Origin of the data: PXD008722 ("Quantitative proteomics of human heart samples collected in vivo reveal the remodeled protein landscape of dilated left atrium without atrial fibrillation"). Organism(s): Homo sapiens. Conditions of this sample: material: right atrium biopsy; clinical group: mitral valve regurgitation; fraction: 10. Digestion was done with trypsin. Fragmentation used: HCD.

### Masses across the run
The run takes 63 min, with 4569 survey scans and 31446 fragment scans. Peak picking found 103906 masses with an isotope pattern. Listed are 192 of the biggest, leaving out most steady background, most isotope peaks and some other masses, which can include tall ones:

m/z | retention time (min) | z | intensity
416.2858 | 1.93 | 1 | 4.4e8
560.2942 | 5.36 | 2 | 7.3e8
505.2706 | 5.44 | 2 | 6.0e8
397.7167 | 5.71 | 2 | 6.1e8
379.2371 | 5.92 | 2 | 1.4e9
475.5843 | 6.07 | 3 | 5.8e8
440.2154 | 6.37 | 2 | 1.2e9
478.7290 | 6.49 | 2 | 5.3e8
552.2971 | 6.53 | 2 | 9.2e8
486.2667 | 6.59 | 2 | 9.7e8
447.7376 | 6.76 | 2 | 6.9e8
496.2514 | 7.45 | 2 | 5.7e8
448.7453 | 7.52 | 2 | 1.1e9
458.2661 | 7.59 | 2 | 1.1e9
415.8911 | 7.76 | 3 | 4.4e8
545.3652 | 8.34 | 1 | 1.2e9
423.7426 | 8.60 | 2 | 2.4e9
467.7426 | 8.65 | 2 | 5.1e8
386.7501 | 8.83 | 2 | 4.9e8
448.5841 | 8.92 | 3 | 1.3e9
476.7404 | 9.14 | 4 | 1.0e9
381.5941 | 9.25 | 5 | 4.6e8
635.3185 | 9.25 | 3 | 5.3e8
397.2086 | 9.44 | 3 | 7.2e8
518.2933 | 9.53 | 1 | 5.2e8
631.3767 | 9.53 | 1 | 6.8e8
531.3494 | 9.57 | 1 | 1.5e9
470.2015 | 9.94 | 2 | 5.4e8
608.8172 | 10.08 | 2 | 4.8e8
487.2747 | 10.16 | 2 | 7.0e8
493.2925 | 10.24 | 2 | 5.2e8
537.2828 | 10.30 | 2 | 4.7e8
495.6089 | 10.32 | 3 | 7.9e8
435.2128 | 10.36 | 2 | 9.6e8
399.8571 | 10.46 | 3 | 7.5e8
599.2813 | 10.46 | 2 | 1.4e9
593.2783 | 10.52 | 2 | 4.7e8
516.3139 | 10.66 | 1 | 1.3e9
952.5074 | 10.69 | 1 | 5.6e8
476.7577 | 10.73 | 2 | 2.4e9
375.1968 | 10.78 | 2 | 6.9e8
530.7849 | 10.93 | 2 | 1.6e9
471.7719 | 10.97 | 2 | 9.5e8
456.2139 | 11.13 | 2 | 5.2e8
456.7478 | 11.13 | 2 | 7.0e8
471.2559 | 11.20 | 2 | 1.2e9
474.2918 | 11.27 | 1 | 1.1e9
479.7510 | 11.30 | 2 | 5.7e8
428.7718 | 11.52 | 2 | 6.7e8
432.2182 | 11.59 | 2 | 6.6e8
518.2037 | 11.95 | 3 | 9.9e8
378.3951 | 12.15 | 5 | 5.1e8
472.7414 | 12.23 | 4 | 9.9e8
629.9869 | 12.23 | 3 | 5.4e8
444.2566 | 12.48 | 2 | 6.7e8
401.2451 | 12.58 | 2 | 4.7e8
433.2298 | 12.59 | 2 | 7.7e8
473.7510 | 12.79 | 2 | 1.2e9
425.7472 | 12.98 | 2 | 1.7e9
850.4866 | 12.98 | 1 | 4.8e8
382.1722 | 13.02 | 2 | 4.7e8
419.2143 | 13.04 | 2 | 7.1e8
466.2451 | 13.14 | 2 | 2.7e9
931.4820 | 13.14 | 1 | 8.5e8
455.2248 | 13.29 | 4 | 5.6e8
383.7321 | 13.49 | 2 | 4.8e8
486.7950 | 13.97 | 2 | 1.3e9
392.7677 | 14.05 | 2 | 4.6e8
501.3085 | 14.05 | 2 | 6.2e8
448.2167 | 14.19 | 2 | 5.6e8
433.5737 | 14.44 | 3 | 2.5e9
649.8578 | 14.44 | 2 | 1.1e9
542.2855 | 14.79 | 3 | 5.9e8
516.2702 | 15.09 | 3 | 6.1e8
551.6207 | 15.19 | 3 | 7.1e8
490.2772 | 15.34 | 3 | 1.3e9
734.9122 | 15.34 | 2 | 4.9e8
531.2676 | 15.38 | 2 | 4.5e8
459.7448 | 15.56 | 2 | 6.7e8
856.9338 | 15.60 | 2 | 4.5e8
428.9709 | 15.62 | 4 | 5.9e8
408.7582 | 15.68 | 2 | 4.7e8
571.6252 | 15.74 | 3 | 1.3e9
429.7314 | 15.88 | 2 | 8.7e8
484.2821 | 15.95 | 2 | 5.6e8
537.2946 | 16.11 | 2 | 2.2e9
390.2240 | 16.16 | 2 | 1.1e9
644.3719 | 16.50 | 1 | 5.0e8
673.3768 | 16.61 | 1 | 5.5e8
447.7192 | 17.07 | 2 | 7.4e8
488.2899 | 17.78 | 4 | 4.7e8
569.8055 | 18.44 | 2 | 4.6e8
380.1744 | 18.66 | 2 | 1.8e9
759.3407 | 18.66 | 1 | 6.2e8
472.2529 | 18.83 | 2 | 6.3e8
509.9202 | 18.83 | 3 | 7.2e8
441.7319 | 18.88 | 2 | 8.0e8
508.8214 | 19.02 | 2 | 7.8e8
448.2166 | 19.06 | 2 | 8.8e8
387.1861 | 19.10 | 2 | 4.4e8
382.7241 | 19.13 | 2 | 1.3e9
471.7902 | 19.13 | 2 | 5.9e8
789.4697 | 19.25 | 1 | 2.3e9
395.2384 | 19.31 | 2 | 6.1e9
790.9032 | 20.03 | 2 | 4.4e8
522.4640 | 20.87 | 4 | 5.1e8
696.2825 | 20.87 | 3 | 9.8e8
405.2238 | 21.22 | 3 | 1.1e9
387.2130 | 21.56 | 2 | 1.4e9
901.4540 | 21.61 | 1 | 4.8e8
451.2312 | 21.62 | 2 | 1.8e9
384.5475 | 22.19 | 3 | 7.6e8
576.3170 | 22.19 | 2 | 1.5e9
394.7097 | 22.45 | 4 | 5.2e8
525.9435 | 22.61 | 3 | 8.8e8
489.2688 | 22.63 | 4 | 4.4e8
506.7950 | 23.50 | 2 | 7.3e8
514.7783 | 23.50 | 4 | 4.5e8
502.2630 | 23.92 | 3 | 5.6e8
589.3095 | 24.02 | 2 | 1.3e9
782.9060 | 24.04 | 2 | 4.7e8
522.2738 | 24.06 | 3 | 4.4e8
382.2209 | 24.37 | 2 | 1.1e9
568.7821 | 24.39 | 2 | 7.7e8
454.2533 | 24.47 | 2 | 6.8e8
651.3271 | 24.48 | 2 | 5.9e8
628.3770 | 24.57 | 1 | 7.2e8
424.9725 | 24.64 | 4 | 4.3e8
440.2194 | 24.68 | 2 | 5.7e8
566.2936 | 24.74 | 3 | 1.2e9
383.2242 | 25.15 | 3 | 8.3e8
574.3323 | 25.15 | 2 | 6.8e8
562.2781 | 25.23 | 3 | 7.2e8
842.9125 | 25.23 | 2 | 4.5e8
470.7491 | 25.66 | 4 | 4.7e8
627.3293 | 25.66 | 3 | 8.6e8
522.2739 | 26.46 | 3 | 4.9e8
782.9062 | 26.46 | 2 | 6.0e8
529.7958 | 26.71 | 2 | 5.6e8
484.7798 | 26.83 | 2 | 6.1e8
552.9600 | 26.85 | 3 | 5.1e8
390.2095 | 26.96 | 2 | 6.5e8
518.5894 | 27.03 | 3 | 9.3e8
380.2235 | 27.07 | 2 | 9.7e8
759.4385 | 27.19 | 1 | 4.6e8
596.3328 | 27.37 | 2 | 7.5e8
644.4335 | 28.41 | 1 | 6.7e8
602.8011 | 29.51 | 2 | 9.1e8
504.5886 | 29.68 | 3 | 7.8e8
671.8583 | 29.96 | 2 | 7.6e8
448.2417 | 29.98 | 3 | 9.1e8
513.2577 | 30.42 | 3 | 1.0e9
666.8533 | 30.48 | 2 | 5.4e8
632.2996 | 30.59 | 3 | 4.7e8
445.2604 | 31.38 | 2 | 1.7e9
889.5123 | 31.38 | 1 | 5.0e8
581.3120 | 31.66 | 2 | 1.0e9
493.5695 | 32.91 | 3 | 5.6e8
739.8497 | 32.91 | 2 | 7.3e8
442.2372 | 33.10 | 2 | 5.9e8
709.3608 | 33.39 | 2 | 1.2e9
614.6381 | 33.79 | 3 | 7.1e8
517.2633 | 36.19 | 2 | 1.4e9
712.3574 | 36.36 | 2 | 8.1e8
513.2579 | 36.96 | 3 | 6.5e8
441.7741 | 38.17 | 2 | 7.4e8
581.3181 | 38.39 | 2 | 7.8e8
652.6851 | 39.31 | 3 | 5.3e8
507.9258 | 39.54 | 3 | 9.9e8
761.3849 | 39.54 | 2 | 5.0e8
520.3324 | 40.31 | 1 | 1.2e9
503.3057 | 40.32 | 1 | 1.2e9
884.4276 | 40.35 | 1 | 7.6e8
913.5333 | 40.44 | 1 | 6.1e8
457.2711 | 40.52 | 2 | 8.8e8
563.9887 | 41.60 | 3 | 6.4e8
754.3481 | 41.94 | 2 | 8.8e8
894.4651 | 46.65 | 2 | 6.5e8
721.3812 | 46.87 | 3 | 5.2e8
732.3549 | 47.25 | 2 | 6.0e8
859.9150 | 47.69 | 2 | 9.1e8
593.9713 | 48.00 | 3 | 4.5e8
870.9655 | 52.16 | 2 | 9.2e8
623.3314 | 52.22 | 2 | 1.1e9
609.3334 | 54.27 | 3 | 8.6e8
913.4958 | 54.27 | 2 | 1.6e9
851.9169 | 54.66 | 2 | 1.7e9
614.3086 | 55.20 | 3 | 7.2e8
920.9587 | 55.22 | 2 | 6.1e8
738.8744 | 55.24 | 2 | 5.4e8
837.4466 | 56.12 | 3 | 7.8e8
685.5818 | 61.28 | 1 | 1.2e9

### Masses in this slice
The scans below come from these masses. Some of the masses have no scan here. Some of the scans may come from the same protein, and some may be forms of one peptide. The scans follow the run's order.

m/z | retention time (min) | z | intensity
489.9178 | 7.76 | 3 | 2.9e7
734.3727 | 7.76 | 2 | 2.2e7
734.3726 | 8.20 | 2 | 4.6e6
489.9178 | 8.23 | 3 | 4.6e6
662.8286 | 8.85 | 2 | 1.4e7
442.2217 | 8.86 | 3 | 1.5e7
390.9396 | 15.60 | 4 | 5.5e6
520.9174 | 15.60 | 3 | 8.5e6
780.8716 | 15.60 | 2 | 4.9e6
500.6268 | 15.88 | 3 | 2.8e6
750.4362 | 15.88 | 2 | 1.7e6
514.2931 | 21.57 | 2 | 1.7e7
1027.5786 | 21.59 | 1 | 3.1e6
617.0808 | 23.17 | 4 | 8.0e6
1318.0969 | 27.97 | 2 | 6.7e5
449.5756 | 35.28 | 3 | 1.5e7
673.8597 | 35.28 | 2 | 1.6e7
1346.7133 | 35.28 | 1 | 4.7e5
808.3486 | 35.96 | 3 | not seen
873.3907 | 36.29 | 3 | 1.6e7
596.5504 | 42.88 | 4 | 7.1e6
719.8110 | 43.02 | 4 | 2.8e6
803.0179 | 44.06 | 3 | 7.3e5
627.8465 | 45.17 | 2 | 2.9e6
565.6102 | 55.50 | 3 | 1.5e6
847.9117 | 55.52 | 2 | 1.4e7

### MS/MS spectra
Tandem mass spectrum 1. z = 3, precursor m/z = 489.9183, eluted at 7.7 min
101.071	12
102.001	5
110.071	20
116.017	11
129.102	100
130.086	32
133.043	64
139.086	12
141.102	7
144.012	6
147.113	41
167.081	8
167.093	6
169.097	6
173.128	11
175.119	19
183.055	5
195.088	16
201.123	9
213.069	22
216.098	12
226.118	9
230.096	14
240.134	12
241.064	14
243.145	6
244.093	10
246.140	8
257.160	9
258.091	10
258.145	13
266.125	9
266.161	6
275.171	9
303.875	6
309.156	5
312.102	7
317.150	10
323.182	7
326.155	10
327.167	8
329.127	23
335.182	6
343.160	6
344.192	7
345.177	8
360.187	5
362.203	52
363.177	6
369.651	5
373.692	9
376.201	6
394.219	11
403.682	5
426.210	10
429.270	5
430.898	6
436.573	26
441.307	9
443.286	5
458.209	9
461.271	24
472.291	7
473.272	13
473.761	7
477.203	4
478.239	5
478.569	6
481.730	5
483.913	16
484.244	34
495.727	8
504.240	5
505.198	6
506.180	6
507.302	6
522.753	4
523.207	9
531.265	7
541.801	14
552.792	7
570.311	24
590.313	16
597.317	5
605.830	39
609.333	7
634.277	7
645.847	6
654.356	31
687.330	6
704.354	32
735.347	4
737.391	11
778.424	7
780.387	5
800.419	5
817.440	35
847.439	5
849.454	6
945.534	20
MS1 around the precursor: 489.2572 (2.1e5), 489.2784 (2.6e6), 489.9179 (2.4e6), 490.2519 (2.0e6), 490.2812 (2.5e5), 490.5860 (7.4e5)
Candidate: C(cam)PAGHKLNEVSQK
How sure: high
Also possible: -
Ion assignments: Imm-Q 101.07; Imm-H 110.07; y1-H2O 129.10; y1-NH3 130.09; a1 133.04; internal PA-CO 141.10; y1 147.11; internal GH-CO 167.09; internal PA 169.10; internal GH 195.09; internal SQ 216.10; internal PAG 226.12; a2 230.10; internal NE 244.09; y2-H2O 257.16; b2 258.09; y2-NH3 258.15; internal AGH 266.13; internal HK 266.16; y2 275.17; b6-H2O 2+ 317.15; internal GHK 323.18; b6 2+ 326.16; b3 329.13; internal NEV 343.16; y3-H2O 344.19; y3-NH3 345.18; y3 362.20; internal PAGH 363.18; b7-H2O 2+ 373.69; internal AGHK 394.22; y12 3+ 436.57; y4 461.27; y8 2+ 473.27; prec-H2O 3+ 483.91; prec-NH3 3+ 484.24; b9-NH3 2+ 495.73; b9 2+ 504.24; b5-H2O 505.20; b5 523.21; y9 2+ 541.80; y10 2+ 570.31; y5 590.31; y11-NH3 2+ 597.32; y11 2+ 605.83; b6-NH3 634.28; y12-NH3 2+ 645.85; y12 2+ 654.36; y6-NH3 687.33; y6 704.35; y7-NH3 800.42; y7 817.44; y8 945.53

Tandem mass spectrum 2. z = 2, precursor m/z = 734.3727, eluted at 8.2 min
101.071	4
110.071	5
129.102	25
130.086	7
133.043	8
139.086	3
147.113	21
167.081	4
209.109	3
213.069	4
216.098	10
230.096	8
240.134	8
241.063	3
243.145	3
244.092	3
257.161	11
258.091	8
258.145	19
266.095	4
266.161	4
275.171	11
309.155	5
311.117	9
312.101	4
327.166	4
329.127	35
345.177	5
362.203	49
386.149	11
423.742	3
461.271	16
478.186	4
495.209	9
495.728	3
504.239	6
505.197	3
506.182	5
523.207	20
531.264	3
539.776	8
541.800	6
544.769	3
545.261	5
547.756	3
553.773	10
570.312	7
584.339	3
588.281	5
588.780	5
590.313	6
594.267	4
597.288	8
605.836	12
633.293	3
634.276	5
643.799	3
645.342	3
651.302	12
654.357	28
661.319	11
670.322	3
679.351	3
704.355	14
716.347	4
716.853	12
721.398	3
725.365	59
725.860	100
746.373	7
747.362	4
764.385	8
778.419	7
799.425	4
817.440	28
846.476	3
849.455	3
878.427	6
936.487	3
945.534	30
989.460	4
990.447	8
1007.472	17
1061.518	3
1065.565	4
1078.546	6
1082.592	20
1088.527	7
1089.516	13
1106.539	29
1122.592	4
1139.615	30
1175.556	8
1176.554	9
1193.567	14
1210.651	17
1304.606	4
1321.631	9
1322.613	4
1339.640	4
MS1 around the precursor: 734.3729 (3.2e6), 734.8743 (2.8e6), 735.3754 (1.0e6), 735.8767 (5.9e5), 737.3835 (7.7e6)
Same neutral mass as scan 1, at another charge and at about the same time. Shared peaks include that scan's y4, y5, y6, y7, y8, y9 2+, y10 2+ and y12 2+.
Candidate: C(cam)PAGHKLNEVSQK
How sure: high
Also possible: -
Ion assignments: Imm-Q 101.07; Imm-H 110.07; y1-H2O 129.10; y1-NH3 130.09; a1 133.04; y1 147.11; internal SQ 216.10; a2 230.10; internal NE 244.09; y2-H2O 257.16; b2 258.09; y2-NH3 258.15; internal HK 266.16; y2 275.17; b3-H2O 311.12; b3 329.13; y3-NH3 345.18; y3 362.20; b4 386.15; y4 461.27; a5 495.21; b9-NH3 2+ 495.73; b9 2+ 504.24; b5-H2O 505.20; b5 523.21; y9 2+ 541.80; b10-H2O 2+ 544.77; b10-NH3 2+ 545.26; b10 2+ 553.77; y10 2+ 570.31; b11-H2O 2+ 588.28; b11-NH3 2+ 588.78; y5 590.31; b11 2+ 597.29; b6-H2O 633.29; b6-NH3 634.28; b6 651.30; y12 2+ 654.36; b12 2+ 661.32; y6 704.36; prec-H2O 2+ 725.37; prec-NH3 2+ 725.86; b7-H2O 746.37; b7-NH3 747.36; b7 764.39; y7-H2O 799.43; y7 817.44; b8 878.43; y8 945.53; b9-H2O 989.46; b9-NH3 990.45; b9 1007.47; y9-NH3 1065.57; a10 1078.55; y9 1082.59; b10-H2O 1088.53; b10-NH3 1089.52; b10 1106.54; y10-NH3 1122.59; y10 1139.62; b11-H2O 1175.56; b11-NH3 1176.55; b11 1193.57; y11 1210.65; b12-NH3 1304.61; b12 1321.63

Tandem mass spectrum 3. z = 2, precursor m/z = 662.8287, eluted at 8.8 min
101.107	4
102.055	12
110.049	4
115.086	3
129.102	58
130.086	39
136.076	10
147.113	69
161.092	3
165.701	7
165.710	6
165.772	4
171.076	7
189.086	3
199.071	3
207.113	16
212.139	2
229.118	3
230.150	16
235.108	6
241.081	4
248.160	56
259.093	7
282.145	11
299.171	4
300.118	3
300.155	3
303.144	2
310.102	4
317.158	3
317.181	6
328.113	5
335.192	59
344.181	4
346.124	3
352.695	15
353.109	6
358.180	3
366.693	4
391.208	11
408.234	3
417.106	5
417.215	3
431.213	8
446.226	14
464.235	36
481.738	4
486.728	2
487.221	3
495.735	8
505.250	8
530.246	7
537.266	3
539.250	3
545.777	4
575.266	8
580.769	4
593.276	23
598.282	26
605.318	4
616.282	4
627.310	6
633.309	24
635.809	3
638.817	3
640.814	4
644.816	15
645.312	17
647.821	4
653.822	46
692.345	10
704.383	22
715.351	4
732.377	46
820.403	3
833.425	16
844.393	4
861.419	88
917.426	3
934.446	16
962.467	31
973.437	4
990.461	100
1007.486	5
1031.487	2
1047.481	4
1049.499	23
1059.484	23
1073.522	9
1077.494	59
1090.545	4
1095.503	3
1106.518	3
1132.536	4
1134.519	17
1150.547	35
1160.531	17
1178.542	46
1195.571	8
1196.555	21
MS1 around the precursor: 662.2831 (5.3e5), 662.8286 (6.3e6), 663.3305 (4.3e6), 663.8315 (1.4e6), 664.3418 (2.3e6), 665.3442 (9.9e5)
Candidate: AYRNQVEESTK
How sure: high
Also possible: -
Ion assignments: Imm-K 101.11; Imm-E 102.06; y1-H2O 129.10; y1-NH3 130.09; Imm-Y 136.08; y1 147.11; internal ST-CO 161.09; internal ST-H2O 171.08; internal ST 189.09; a2 207.11; internal VE 229.12; y2-H2O 230.15; b2 235.11; internal EE-H2O 241.08; y2 248.16; internal EE 259.09; b5 2+ 317.16; y3-H2O 317.18; internal EES-H2O 328.11; y3 335.19; internal EES 346.12; b6-NH3 2+ 358.18; b6 2+ 366.69; b3 391.21; b7 2+ 431.21; y4-H2O 446.23; y4 464.24; b8-H2O 2+ 486.73; b8-NH3 2+ 487.22; b8 2+ 495.74; b4 505.25; b9-H2O 2+ 530.25; y9-NH3 2+ 537.27; b9 2+ 539.25; y9 2+ 545.78; y5-H2O 575.27; b10-H2O 2+ 580.77; y5 593.28; a5 605.32; b5-NH3 616.28; y10 2+ 627.31; b5 633.31; prec-H2O 2+ 653.82; y6 692.35; a6 704.38; b6-NH3 715.35; b6 732.38; y7 820.40; a7 833.43; b7-NH3 844.39; b7 861.42; y8-NH3 917.43; y8 934.45; a8 962.47; b8-NH3 973.44; b8 990.46; a9 1049.50; b9-H2O 1059.48; y9-NH3 1073.52; b9 1077.49; y9 1090.55; a10 1150.55; b10-H2O 1160.53; b10 1178.54

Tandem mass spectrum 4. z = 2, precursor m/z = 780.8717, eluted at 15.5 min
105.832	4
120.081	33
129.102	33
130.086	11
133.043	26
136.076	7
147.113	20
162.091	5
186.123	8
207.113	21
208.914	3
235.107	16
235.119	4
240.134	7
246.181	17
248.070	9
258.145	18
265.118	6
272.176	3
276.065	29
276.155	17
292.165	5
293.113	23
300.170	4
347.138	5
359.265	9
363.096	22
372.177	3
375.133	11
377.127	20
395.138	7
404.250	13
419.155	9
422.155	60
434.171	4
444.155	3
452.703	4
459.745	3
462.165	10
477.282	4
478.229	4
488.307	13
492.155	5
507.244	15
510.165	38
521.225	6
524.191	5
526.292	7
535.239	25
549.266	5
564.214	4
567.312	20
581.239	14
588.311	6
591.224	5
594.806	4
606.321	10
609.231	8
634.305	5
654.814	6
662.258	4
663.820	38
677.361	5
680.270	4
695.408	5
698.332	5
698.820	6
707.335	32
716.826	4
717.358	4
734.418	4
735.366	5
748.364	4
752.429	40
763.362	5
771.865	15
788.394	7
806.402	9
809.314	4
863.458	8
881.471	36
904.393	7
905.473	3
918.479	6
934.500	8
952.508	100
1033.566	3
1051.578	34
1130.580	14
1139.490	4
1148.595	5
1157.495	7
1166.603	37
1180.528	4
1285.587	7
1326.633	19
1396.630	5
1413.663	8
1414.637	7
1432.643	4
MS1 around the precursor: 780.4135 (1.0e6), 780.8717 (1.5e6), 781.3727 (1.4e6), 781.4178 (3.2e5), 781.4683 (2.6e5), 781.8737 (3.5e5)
Candidate: FSC(cam)DVAEGKYKEK
How sure: high
Also possible: -
Ion assignments: Imm-F 120.08; y1-H2O 129.10; y1-NH3 130.09; Imm-C(cam) 133.04; Imm-Y 136.08; y1 147.11; internal GK 186.12; a2 207.11; b2 235.11; internal SC(cam) 248.07; y2-H2O 258.15; internal C(cam)D 276.07; y2 276.16; internal KY 292.17; internal SC(cam)D 363.10; internal C(cam)DV 375.13; b3-H2O 377.13; b3 395.14; y3 404.25; internal SC(cam)DV 462.17; internal GKYK 477.28; internal EGKY 478.23; b4-H2O 492.16; b4 510.17; y9 2+ 526.29; y4 567.31; a5 581.24; b5-H2O 591.22; b5 609.23; y11-H2O 2+ 654.81; b6-H2O 662.26; y11 2+ 663.82; b6 680.27; y5 695.41; y12-H2O 2+ 698.33; y12 2+ 707.34; y6-H2O 734.42; y6 752.43; prec-H2O 2+ 771.87; b7 809.31; y7-H2O 863.46; y7 881.47; y8-H2O 934.50; y8 952.51; y9-H2O 1033.57; y9 1051.58; b10-H2O 1139.49; y10-H2O 1148.60; b10 1157.50; y10 1166.60; b11 1285.59; y11 1326.63; b12-H2O 1396.63; y12 1413.66; b12 1414.64

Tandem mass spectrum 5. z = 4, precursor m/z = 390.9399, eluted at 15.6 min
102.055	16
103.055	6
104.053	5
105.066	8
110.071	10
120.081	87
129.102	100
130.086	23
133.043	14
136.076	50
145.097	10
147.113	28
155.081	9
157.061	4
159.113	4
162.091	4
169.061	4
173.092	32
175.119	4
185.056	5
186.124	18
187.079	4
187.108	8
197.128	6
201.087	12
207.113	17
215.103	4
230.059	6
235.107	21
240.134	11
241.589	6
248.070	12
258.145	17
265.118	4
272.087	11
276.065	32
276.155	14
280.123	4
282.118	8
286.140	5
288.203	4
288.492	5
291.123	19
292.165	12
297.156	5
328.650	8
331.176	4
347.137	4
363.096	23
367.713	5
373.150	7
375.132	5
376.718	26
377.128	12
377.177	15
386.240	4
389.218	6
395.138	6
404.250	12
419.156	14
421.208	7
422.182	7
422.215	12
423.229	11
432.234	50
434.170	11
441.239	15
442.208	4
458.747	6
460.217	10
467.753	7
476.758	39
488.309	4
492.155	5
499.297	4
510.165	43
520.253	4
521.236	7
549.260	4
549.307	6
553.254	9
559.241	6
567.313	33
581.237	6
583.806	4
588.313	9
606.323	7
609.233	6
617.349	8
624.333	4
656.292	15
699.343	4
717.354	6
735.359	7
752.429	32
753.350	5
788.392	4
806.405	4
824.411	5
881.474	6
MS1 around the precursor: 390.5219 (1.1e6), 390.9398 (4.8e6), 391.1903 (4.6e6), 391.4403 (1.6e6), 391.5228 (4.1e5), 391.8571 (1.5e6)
Same neutral mass as scan 4, in a different charge state and at about the same time. The peaks in common include scan 4's b4, b5, y1, y2, y3, y4, y6 and y7.
Candidate: FSC(cam)DVAEGKYKEK
How sure: high
Also possible: -
Ion assignments: Imm-E 102.06; Imm-F 120.08; y1-H2O 129.10; y1-NH3 130.09; Imm-C(cam) 133.04; Imm-Y 136.08; y1 147.11; internal AE-CO 173.09; internal GK 186.12; internal DV-CO 187.11; internal AE 201.09; a2 207.11; internal DV 215.10; internal SC(cam)-H2O 230.06; b2 235.11; internal SC(cam) 248.07; y2-H2O 258.15; internal C(cam)D 276.07; y2 276.16; internal DVA 286.14; internal KY 292.17; internal SC(cam)D 363.10; y6-H2O 2+ 367.71; internal C(cam)DV 375.13; y6 2+ 376.72; b3-H2O 377.13; y3-H2O 386.24; b3 395.14; y3 404.25; internal YKE 421.21; y7-H2O 2+ 432.23; y7 2+ 441.24; y8-H2O 2+ 467.75; y8 2+ 476.76; b4-H2O 492.16; b4 510.17; y4-H2O 549.31; y4 567.31; a5 581.24; y10 2+ 583.81; b5 609.23; y6 752.43; y7 881.47

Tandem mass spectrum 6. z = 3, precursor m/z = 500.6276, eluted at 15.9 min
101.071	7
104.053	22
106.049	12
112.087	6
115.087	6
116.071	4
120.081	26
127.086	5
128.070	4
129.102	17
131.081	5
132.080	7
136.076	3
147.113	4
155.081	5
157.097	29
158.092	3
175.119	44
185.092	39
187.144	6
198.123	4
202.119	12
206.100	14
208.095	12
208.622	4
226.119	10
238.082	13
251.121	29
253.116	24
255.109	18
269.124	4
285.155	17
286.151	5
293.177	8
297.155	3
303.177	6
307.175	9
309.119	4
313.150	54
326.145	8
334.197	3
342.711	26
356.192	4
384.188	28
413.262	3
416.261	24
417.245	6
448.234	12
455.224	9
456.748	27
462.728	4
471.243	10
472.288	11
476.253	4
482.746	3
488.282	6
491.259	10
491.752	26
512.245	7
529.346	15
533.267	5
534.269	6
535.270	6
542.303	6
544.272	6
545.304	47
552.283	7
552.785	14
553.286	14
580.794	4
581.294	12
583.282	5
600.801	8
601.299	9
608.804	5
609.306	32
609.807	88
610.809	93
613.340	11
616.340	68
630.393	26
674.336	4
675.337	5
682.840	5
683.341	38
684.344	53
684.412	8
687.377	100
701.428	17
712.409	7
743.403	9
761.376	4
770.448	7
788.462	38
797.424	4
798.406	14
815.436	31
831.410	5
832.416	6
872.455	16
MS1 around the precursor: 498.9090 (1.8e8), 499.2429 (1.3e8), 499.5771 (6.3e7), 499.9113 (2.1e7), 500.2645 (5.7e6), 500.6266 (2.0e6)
Candidate: RKQEAVSATIIQR
How sure: high
Also possible: -
Ion assignments: Imm-Q 101.07; Imm-R-NH3 112.09; y1-NH3 158.09; y1 175.12; y2-NH3 286.15; y2 303.18; b5 2+ 307.18; b3 413.26; y3 416.26; y4 529.35; b4 542.30; b5 613.34; y5 630.39; a6 684.41; y6 701.43; b6 712.41; y7-H2O 770.45; y7 788.46

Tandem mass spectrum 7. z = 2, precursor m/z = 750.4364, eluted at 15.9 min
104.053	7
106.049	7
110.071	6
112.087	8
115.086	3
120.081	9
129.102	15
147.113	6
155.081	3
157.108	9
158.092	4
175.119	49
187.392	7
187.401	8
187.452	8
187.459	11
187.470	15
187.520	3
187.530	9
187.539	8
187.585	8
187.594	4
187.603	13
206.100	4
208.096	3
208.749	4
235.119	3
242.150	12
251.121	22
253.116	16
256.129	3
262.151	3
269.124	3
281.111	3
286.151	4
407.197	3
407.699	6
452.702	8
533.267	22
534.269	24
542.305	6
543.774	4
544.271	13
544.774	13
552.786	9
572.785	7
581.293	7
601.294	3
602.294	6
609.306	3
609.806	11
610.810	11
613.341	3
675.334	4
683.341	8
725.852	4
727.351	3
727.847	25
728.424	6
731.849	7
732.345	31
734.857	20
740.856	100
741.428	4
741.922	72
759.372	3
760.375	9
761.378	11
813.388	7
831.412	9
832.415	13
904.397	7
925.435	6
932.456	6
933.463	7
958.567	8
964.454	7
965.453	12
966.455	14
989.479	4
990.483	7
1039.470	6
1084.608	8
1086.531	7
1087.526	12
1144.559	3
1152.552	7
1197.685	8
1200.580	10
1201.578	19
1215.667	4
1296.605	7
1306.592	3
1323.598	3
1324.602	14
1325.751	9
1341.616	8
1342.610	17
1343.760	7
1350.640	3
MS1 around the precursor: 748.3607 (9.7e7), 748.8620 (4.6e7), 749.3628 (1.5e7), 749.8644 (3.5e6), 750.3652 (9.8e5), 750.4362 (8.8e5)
Same neutral mass as scan 6, at another charge and at about the same time. Shared peaks include that scan's b4, b5 and y1.
Candidate: RKQEAVSATIIQR
How sure: high
Also possible: -
Ion assignments: Imm-R-NH3 112.09; y1-H2O 157.11; y1-NH3 158.09; y1 175.12; y2-NH3 286.15; b4 542.31; b5 613.34; prec-H2O 2+ 741.43; prec-NH3 2+ 741.92; y9 958.57; b10 1084.61; b11 1197.69; y11 1215.67; b12 1325.75; y12 1343.76

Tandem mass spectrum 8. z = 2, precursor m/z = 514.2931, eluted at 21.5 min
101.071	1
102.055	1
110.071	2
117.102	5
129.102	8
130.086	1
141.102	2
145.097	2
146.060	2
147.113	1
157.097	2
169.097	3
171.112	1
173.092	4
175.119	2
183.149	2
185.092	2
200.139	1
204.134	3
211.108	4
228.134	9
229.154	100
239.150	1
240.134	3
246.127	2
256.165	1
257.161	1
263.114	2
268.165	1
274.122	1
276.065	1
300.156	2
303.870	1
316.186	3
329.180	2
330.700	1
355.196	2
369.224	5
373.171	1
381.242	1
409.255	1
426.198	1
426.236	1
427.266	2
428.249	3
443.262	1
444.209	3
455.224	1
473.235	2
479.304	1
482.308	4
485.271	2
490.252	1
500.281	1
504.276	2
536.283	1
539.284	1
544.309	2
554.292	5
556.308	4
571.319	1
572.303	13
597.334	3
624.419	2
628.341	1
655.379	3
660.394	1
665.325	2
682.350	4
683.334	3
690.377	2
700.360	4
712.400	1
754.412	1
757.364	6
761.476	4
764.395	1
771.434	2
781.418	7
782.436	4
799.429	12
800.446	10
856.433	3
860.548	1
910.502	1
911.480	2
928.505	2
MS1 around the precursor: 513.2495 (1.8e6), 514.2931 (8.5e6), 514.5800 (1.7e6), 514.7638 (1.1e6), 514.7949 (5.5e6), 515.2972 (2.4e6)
Candidate: VQKAEVGSPL
How sure: high
Also possible: -
Ion assignments: Imm-Q 101.07; Imm-E 102.06; internal VG-CO 129.10; internal VG 157.10; internal SP 185.09; a2 200.14; b2-NH3 211.11; b2 228.13; y2 229.15; internal QK 257.16; internal AEV 300.16; y3 316.19; internal KAE 329.18; y4-H2O 355.20; internal EVGS 373.17; b4-H2O 409.26; b4 427.27; internal KAEV 428.25; b5-NH3 539.28; b5 556.31; b6 655.38; b7 712.40; a8 771.43; b8-H2O 781.42; y8-H2O 782.44; b8 799.43; y8 800.45; y9-H2O 910.50; y9-NH3 911.48; y9 928.51

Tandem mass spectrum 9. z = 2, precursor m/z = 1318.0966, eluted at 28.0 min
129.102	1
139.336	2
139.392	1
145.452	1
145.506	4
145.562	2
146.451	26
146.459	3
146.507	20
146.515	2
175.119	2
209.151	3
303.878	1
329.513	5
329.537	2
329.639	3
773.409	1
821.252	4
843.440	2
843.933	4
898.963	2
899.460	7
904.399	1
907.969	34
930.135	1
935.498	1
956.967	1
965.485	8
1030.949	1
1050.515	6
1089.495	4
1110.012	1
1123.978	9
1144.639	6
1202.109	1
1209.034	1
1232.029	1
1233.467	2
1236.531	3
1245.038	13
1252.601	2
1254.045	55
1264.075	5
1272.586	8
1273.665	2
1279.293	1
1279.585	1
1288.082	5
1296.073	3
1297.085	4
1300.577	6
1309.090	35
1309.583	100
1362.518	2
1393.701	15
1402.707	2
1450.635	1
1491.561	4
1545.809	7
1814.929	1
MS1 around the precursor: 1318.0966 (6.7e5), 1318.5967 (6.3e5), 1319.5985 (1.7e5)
Candidate: C(cam)QQC(cam)EDQQREEATRLQGELEK
How sure: high
Also possible: -
Ion assignments: y1-H2O 129.10; b6 821.25; y14 2+ 843.93; y15-H2O 2+ 898.96; y15-NH3 2+ 899.46; y15 2+ 907.97; y16-NH3 2+ 956.97; y16 2+ 965.49; b16 2+ 1030.95; y18 2+ 1110.01; b18 2+ 1123.98; y10 1144.64; b9 1233.47; b20-NH3 2+ 1236.53; b20 2+ 1245.04; y11 1273.67; prec-H2O 2+ 1309.09; prec-NH3 2+ 1309.58; b10 1362.52; y12 1402.71; b11 1491.56; y15 1814.93

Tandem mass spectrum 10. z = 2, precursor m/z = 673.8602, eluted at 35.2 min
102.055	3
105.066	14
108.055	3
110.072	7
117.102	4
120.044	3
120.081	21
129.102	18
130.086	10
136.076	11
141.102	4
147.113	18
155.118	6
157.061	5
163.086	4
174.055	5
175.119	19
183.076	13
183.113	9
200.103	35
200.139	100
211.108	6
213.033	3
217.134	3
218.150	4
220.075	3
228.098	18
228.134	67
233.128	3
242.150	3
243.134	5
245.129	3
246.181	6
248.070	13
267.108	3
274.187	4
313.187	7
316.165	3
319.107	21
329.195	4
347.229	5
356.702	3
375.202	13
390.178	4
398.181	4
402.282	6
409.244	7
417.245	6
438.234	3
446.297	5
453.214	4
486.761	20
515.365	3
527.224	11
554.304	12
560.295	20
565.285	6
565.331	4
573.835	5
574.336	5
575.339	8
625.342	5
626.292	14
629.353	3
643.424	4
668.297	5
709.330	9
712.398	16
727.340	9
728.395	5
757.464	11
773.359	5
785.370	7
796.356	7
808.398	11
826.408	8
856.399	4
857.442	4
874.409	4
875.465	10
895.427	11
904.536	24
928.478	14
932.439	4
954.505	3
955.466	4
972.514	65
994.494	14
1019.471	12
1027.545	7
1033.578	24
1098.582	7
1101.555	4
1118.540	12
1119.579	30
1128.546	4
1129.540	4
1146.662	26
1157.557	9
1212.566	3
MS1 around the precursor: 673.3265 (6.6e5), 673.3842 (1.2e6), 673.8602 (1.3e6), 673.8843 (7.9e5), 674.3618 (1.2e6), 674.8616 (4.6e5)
Candidate: NIFPYHEVTVK
How sure: high
Also possible: -
Ion assignments: Imm-E 102.06; Imm-H 110.07; Imm-F 120.08; y1-H2O 129.10; y1-NH3 130.09; Imm-Y 136.08; y1 147.11; a2 200.14; b2-NH3 211.11; internal FP-CO 217.13; b2 228.13; internal FP 245.13; y2 246.18; internal HE 267.11; y3 347.23; y6 2+ 356.70; b3 375.20; internal PYH 398.18; y7 2+ 438.23; y4 446.30; y8 2+ 486.76; internal PYHE 527.22; y9 2+ 560.30; y5 575.34; internal PYHEV 626.29; y6 712.40; internal PYHEVT 727.34; y7 875.47; y8-H2O 954.51; y8 972.51; y9 1119.58

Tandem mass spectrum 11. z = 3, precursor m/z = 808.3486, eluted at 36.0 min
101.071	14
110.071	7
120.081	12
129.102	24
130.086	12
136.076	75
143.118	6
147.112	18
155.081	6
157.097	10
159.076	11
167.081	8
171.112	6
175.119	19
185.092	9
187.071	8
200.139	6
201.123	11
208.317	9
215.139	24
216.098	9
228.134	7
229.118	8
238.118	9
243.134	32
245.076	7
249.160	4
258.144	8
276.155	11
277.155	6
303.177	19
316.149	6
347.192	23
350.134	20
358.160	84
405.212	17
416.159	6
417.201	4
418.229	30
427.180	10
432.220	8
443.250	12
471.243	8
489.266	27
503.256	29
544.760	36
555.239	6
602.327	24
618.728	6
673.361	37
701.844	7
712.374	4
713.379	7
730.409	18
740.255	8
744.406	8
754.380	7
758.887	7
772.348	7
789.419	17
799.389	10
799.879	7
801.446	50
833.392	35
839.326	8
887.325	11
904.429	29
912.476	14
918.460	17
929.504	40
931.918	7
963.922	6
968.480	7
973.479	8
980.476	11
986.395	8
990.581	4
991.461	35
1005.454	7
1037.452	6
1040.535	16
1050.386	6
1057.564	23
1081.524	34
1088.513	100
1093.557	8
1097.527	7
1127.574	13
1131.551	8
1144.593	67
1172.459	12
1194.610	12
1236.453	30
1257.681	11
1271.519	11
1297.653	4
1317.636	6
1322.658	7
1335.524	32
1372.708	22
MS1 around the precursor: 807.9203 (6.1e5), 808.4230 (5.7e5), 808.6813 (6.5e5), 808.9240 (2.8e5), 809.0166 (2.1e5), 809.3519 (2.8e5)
Candidate: DAYFSM(ox)M(ox)DKDVPSAC(cam)AVAEQR
How sure: high
Also possible: -
Ion assignments: Imm-Q 101.07; Imm-F 120.08; Imm-Y 136.08; a2 159.08; y1 175.12; b2 187.07; y2 303.18; b3 350.13; internal PSAC(cam) 416.16; y7 2+ 417.20; y3 432.22; y4 503.26; y10 2+ 544.76; y5 602.33; b10 2+ 618.73; y6 673.36; y7 833.39; y8 904.43; y17-CH4SO 2+ 931.92; y17 2+ 963.92; y9 991.46; y18-CH4SO 2+ 1005.45; y18 2+ 1037.45; y10 1088.51; b10-CH4SO 1172.46; b10 1236.45; b11-CH4SO 1271.52; b11 1335.52
Probable second peptide in the scan: IEDLSQQAQLAAAEK [z=2] - y1 147.11; b2 243.13; y2 276.16; y3 347.19; b3 358.16; y4 418.23; b4 471.24; y5 489.27; y7 730.41; y8 801.45; y9 929.50; y10 1057.56; y11 1144.59; y12 1257.68; y13 1372.71

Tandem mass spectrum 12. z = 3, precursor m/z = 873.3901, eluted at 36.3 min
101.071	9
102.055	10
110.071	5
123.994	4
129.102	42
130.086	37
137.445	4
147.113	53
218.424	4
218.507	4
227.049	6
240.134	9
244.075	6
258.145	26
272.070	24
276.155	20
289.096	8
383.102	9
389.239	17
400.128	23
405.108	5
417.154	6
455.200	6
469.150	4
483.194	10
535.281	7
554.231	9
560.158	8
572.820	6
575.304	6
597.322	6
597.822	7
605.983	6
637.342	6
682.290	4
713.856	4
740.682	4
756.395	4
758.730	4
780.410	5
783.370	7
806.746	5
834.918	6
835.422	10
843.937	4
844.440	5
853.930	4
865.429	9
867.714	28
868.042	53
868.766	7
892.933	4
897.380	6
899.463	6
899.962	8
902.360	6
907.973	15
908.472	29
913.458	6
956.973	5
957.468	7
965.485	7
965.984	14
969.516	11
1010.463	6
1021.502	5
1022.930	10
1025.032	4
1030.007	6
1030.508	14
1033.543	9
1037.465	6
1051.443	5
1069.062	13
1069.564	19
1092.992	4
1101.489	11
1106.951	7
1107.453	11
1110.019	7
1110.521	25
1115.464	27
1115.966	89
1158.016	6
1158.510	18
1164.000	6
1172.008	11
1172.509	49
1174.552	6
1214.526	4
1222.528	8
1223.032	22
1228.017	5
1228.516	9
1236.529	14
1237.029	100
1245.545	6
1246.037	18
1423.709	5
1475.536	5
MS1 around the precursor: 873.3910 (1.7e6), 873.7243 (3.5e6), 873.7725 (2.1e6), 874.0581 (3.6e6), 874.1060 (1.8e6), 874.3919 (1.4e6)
Relative to scan 9, the neutral mass is about 17.03 Da lighter. The peaks in common include that scan's y14 2+, y15 2+, y16 2+ and y18 2+. Moved by the same mass, divided by the ion's charge: that scan's b18 2+ to 1115.46, b20 2+ to 1236.53.
Candidate: C(cam)QQ(-nh3)C(cam)EDQQREEATRLQGELEK
How sure: medium
Also possible: C(cam)Q(-nh3)QC(cam)EDQQREEATRLQGELEK [very low]
Ion assignments for the first candidate: Imm-Q 101.07; Imm-E 102.06; y1-H2O 129.10; y1-NH3 130.09; y1 147.11; y2-H2O 258.15; b2-NH3 272.07; y2 276.16; b2 289.10; b3-NH3 383.10; y3 389.24; b3 400.13; internal C(cam)ED 405.11; b4 560.16; y10 2+ 572.82; y5 575.30; y11 2+ 637.34; y14-NH3 2+ 835.42; y14 2+ 843.94; y14 2+ 13C 844.44; prec-NH3 3+ 867.71; prec-NH3 3+ 13C 868.04; y15-NH3 2+ 899.46; y15-NH3 2+ 13C 899.96; y15 2+ 907.97; y15 2+ 13C 908.47; y16-NH3 2+ 956.97; y16-NH3 2+ 13C 957.47; y16 2+ 965.49; y16 2+ 13C 965.98; y17 2+ 1030.01; y17 2+ 13C 1030.51; b18-NH3 2+ 1106.95; b18-NH3 2+ 13C 1107.45; y18 2+ 1110.02; b18 2+ 1115.46; b19 2+ 1172.01; b20-NH3 2+ 1228.02; b20-NH3 2+ 13C 1228.52; b20 2+ 1236.53

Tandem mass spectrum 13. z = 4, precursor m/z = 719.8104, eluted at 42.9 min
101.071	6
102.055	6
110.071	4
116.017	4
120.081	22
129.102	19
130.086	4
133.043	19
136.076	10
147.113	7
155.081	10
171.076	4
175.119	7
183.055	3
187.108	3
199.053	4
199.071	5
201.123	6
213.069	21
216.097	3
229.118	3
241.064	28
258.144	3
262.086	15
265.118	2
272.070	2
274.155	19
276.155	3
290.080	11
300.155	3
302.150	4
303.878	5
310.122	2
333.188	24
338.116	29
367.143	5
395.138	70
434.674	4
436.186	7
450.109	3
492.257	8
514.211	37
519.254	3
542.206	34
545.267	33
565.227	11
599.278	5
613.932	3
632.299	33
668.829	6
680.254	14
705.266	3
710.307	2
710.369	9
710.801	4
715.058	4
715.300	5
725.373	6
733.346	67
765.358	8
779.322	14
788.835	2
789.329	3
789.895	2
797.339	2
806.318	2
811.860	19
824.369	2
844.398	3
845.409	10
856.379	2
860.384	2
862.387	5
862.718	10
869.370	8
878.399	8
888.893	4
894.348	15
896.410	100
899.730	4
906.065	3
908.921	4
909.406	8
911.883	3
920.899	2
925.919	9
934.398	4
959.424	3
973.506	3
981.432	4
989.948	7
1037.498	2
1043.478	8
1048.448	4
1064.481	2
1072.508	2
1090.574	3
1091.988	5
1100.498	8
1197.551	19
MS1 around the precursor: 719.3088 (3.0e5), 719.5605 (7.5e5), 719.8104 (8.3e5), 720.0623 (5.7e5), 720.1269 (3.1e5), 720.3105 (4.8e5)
Candidate: C(cam)EC(cam)NKGFQLDLRGEC(cam)IDVDEC(cam)EK at M+2
How sure: high
Also possible: -
Ion assignments: Imm-Q 101.07; Imm-E 102.06; Imm-F 120.08; y1-H2O 129.10; y1-NH3 130.09; a1 133.04; y1 147.11; y2-H2O 258.14; a2 262.09; b2-H2O 272.07; y2 276.16; b2 290.08; b5-NH3 2+ 338.12; y3 436.19; b3 450.11; y4 565.23; y5 680.25; prec-NH3 4+ 715.06; y6 779.32; y13 2+ 811.86; y21 3+ 862.39; y21 3+ 13C 862.72; y14 2+ 869.37; y7 894.35; y15 2+ 925.92; b15 2+ 934.40; y16-NH3 2+ 981.43; y16 2+ 989.95; b17 2+ 1048.45; y18 2+ 1091.99

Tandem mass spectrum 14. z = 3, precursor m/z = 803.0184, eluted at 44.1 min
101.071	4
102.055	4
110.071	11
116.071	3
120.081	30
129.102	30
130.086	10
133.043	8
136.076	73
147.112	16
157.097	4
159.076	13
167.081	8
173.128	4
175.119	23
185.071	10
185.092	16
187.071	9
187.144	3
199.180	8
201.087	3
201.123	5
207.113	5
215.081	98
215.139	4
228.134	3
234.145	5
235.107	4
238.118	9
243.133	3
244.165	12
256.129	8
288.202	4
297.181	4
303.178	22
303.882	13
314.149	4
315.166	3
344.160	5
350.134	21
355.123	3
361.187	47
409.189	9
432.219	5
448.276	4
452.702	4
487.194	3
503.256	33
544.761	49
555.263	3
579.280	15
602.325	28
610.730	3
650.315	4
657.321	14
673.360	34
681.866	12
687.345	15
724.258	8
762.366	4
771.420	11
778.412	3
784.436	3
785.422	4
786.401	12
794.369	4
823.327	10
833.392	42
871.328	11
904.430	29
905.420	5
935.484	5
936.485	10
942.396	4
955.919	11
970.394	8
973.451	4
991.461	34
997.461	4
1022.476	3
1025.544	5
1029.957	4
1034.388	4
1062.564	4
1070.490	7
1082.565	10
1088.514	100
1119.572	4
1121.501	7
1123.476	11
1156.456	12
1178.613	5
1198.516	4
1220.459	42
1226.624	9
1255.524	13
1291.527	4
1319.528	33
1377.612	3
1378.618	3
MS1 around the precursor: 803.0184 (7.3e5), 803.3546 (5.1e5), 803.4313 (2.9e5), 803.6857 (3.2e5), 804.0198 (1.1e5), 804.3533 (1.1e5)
Compared with scan 11, this peptide measures about 15.99 Da lighter. Recurring here: scan 11's y4, y5, y6, y7, y8, y9, y10 and y10 2+. Shifted by that mass, divided by the ion's charge: scan 11's b10 to 1220.46, b10 2+ to 610.73, b11 to 1319.53, y17 2+ to 955.92.
Candidate: DAYFSM(ox)MDKDVPSAC(cam)AVAEQR
How sure: low
Also possible: DAYFSMM(ox)DKDVPSAC(cam)AVAEQR [low]
Ion assignments for the first candidate: Imm-Q 101.07; Imm-E 102.06; Imm-F 120.08; Imm-C(cam) 133.04; Imm-Y 136.08; internal PS-CO 157.10; a2 159.08; internal PS-H2O 167.08; y1 175.12; internal PS 185.09; b2 187.07; internal AE 201.09; internal AY-CO 207.11; internal AY 235.11; internal PSA-H2O 238.12; internal PSA 256.13; y2 303.18; b3 350.13; y3 432.22; internal PSAC(cam)A 487.19; y4 503.26; y10 2+ 544.76; y5 602.33; b10 2+ 610.73; y6 673.36; y7 833.39; y8 904.43; y17 2+ 955.92; y9-H2O 973.45; y9 991.46; y10 1088.51; b10-CH4SO 1156.46; b10 1220.46; b11-CH4SO 1255.52; a11 1291.53; b11 1319.53

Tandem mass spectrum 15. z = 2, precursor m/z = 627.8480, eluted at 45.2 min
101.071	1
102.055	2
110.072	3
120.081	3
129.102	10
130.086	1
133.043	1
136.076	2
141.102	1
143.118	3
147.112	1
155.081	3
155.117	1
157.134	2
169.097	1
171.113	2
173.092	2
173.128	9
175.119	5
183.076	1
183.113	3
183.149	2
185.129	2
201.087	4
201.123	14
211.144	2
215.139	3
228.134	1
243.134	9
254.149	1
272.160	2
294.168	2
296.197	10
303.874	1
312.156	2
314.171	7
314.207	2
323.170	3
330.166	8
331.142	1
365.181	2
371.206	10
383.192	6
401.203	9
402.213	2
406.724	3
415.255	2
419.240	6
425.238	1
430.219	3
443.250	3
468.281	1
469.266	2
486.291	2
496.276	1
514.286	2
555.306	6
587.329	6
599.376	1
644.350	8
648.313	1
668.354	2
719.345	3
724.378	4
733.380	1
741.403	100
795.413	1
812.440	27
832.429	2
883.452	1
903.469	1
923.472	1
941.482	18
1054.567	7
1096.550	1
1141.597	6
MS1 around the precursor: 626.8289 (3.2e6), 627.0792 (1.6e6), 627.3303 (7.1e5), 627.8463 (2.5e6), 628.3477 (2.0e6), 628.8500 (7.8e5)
Candidate: LSLEAPGPAPFR
How sure: high
Also possible: -
Ion assignments: Imm-E 102.06; Imm-F 120.08; internal AP-CO 141.10; internal PG 155.08; internal AP 169.10; internal EA-CO 173.09; a2 173.13; y1 175.12; internal EA-H2O 183.08; b2-H2O 183.11; internal EA 201.09; b2 201.12; internal LE-CO 215.14; internal LE 243.13; b3-H2O 296.20; internal SLE-H2O 312.16; internal LEA 314.17; b3 314.21; internal APGP 323.17; internal SLE 330.17; y7 2+ 371.21; internal SLEA 401.20; y3-NH3 402.21; y8 2+ 406.72; a4 415.26; y3 419.24; b4-H2O 425.24; b4 443.25; a5 486.29; b5-H2O 496.28; b5 514.29; y5 587.33; y6 644.35; b7 668.35; y7-NH3 724.38; y7 741.40; y8-NH3 795.41; y8 812.44; y9-H2O 923.47; y9 941.48; y10 1054.57; y11 1141.60

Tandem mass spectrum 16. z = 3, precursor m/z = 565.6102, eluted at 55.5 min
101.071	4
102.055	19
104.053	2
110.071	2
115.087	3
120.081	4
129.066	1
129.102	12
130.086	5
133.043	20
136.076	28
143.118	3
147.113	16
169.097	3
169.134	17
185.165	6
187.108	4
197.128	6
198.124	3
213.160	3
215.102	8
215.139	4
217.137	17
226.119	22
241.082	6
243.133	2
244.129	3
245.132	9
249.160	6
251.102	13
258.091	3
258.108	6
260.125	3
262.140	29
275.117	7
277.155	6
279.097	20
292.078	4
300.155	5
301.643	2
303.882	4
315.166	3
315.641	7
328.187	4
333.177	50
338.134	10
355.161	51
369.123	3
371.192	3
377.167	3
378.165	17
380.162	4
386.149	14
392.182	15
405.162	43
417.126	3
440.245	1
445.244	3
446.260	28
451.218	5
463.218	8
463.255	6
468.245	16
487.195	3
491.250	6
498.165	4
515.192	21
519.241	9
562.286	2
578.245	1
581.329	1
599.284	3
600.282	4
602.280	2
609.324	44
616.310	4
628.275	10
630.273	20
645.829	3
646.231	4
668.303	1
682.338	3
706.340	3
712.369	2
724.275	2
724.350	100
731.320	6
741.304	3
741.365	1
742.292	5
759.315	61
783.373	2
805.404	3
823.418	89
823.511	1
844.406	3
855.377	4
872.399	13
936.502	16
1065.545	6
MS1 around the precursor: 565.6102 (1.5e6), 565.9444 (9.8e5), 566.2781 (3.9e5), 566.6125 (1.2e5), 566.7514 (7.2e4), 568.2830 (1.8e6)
Candidate: LMC(cam)PQEIVDYIADK
How sure: high
Also possible: -
Ion assignments: Imm-Q 101.07; Imm-E 102.06; Imm-M 104.05; y1-H2O 129.10; y1-NH3 130.09; Imm-C(cam) 133.04; Imm-Y 136.08; y1 147.11; internal IV-CO 185.17; internal VD-CO 187.11; internal PQ-CO 198.12; internal IV 213.16; internal VD 215.10; internal EI-CO 215.14; a2 217.14; internal PQ 226.12; internal EI 243.13; y2-H2O 244.13; b2 245.13; internal YI-CO 249.16; internal DY-CO 251.10; internal C(cam)P 258.09; internal QE 258.11; y2 262.14; internal YI 277.16; internal DY 279.10; internal MC(cam) 292.08; internal IAD 300.16; y3-H2O 315.17; internal IVD 328.19; y3 333.18; internal PQE 355.16; internal QEI 371.19; a3 377.17; internal VDY 378.17; internal C(cam)PQ 386.15; internal DYI 392.18; b3 405.16; y4 446.26; internal DYIA 463.22; internal PQEI 468.25; internal IVDY 491.25; internal C(cam)PQE 515.19; a5 602.28; y5 609.32; b5 630.27; y11 2+ 645.83; internal PQEIVD 682.34; y6-H2O 706.34; y6 724.35; a6 731.32; b6-H2O 741.30; b6-NH3 742.29; b6 759.32; y7-H2O 805.40; y7 823.42; a7 844.41; b7-NH3 855.38; b7 872.40; y8 936.50; y9 1065.55

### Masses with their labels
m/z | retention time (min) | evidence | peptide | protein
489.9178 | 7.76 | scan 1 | C(cam)PAGHKLNEVSQK | FBN1
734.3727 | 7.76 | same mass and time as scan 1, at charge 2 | C(cam)PAGHKLNEVSQK | FBN1
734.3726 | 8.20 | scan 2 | C(cam)PAGHKLNEVSQK | FBN1
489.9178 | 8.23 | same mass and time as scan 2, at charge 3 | C(cam)PAGHKLNEVSQK | FBN1
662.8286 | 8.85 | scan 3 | AYRNQVEESTK | SLMAP
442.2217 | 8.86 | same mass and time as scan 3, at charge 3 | AYRNQVEESTK | SLMAP
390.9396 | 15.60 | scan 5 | FSC(cam)DVAEGKYKEK | AGL
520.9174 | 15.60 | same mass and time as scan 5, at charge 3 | FSC(cam)DVAEGKYKEK | AGL
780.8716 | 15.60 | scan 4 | FSC(cam)DVAEGKYKEK | AGL
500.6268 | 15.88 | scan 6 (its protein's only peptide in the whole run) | RKQEAVSATIIQR | SCN7A (rests on one peptide)
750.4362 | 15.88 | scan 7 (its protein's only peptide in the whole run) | RKQEAVSATIIQR | SCN7A (rests on one peptide)
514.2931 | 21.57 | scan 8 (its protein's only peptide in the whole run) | VQKAEVGSPL | CISD3 (rests on one peptide)
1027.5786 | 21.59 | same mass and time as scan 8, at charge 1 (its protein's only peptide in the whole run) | VQKAEVGSPL | CISD3 (rests on one peptide)
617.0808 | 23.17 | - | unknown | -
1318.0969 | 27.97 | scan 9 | C(cam)QQC(cam)EDQQREEATRLQGELEK | SLMAP
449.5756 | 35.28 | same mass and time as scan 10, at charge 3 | NIFPYHEVTVK | AGL
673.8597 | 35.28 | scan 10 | NIFPYHEVTVK | AGL
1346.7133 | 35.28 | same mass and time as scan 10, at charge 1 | NIFPYHEVTVK | AGL
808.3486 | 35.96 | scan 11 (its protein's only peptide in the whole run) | DAYFSM(ox)M(ox)DKDVPSAC(cam)AVAEQR | SPHKAP (rests on one peptide)
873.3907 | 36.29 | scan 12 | C(cam)QQ(-nh3)C(cam)EDQQREEATRLQGELEK (uncertain) | SLMAP, if the peptide is right
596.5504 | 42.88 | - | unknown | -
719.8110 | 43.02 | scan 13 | C(cam)EC(cam)NKGFQLDLRGEC(cam)IDVDEC(cam)EK at M+2 | FBN1
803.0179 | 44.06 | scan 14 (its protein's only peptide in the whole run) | DAYFSM(ox)MDKDVPSAC(cam)AVAEQR (site uncertain) | SPHKAP (rests on one peptide)
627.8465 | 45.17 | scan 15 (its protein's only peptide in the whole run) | LSLEAPGPAPFR | PPP1R3G (rests on one peptide)
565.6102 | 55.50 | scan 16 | LMC(cam)PQEIVDYIADK | NDUFAB1
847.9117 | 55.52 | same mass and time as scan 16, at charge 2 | LMC(cam)PQEIVDYIADK | NDUFAB1

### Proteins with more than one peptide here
- Scans 1, 2 and 13: 2 peptides of Fibrillin-1 (FBN1, P35555). These scans cover residues 273-285 and 474-496 of its 2871 residues.
- Scans 3 and 9: 2 peptides of Sarcolemmal membrane-associated protein (SLMAP, Q14BN4). These scans cover residues 533-543 and 641-661 of its 828 residues. Scan 12 may belong here too.
- Scans 4, 5 and 10: 2 peptides of Glycogen debranching enzyme (AGL, P35573). These scans cover residues 257-269 and 1304-1314 of its 1532 residues.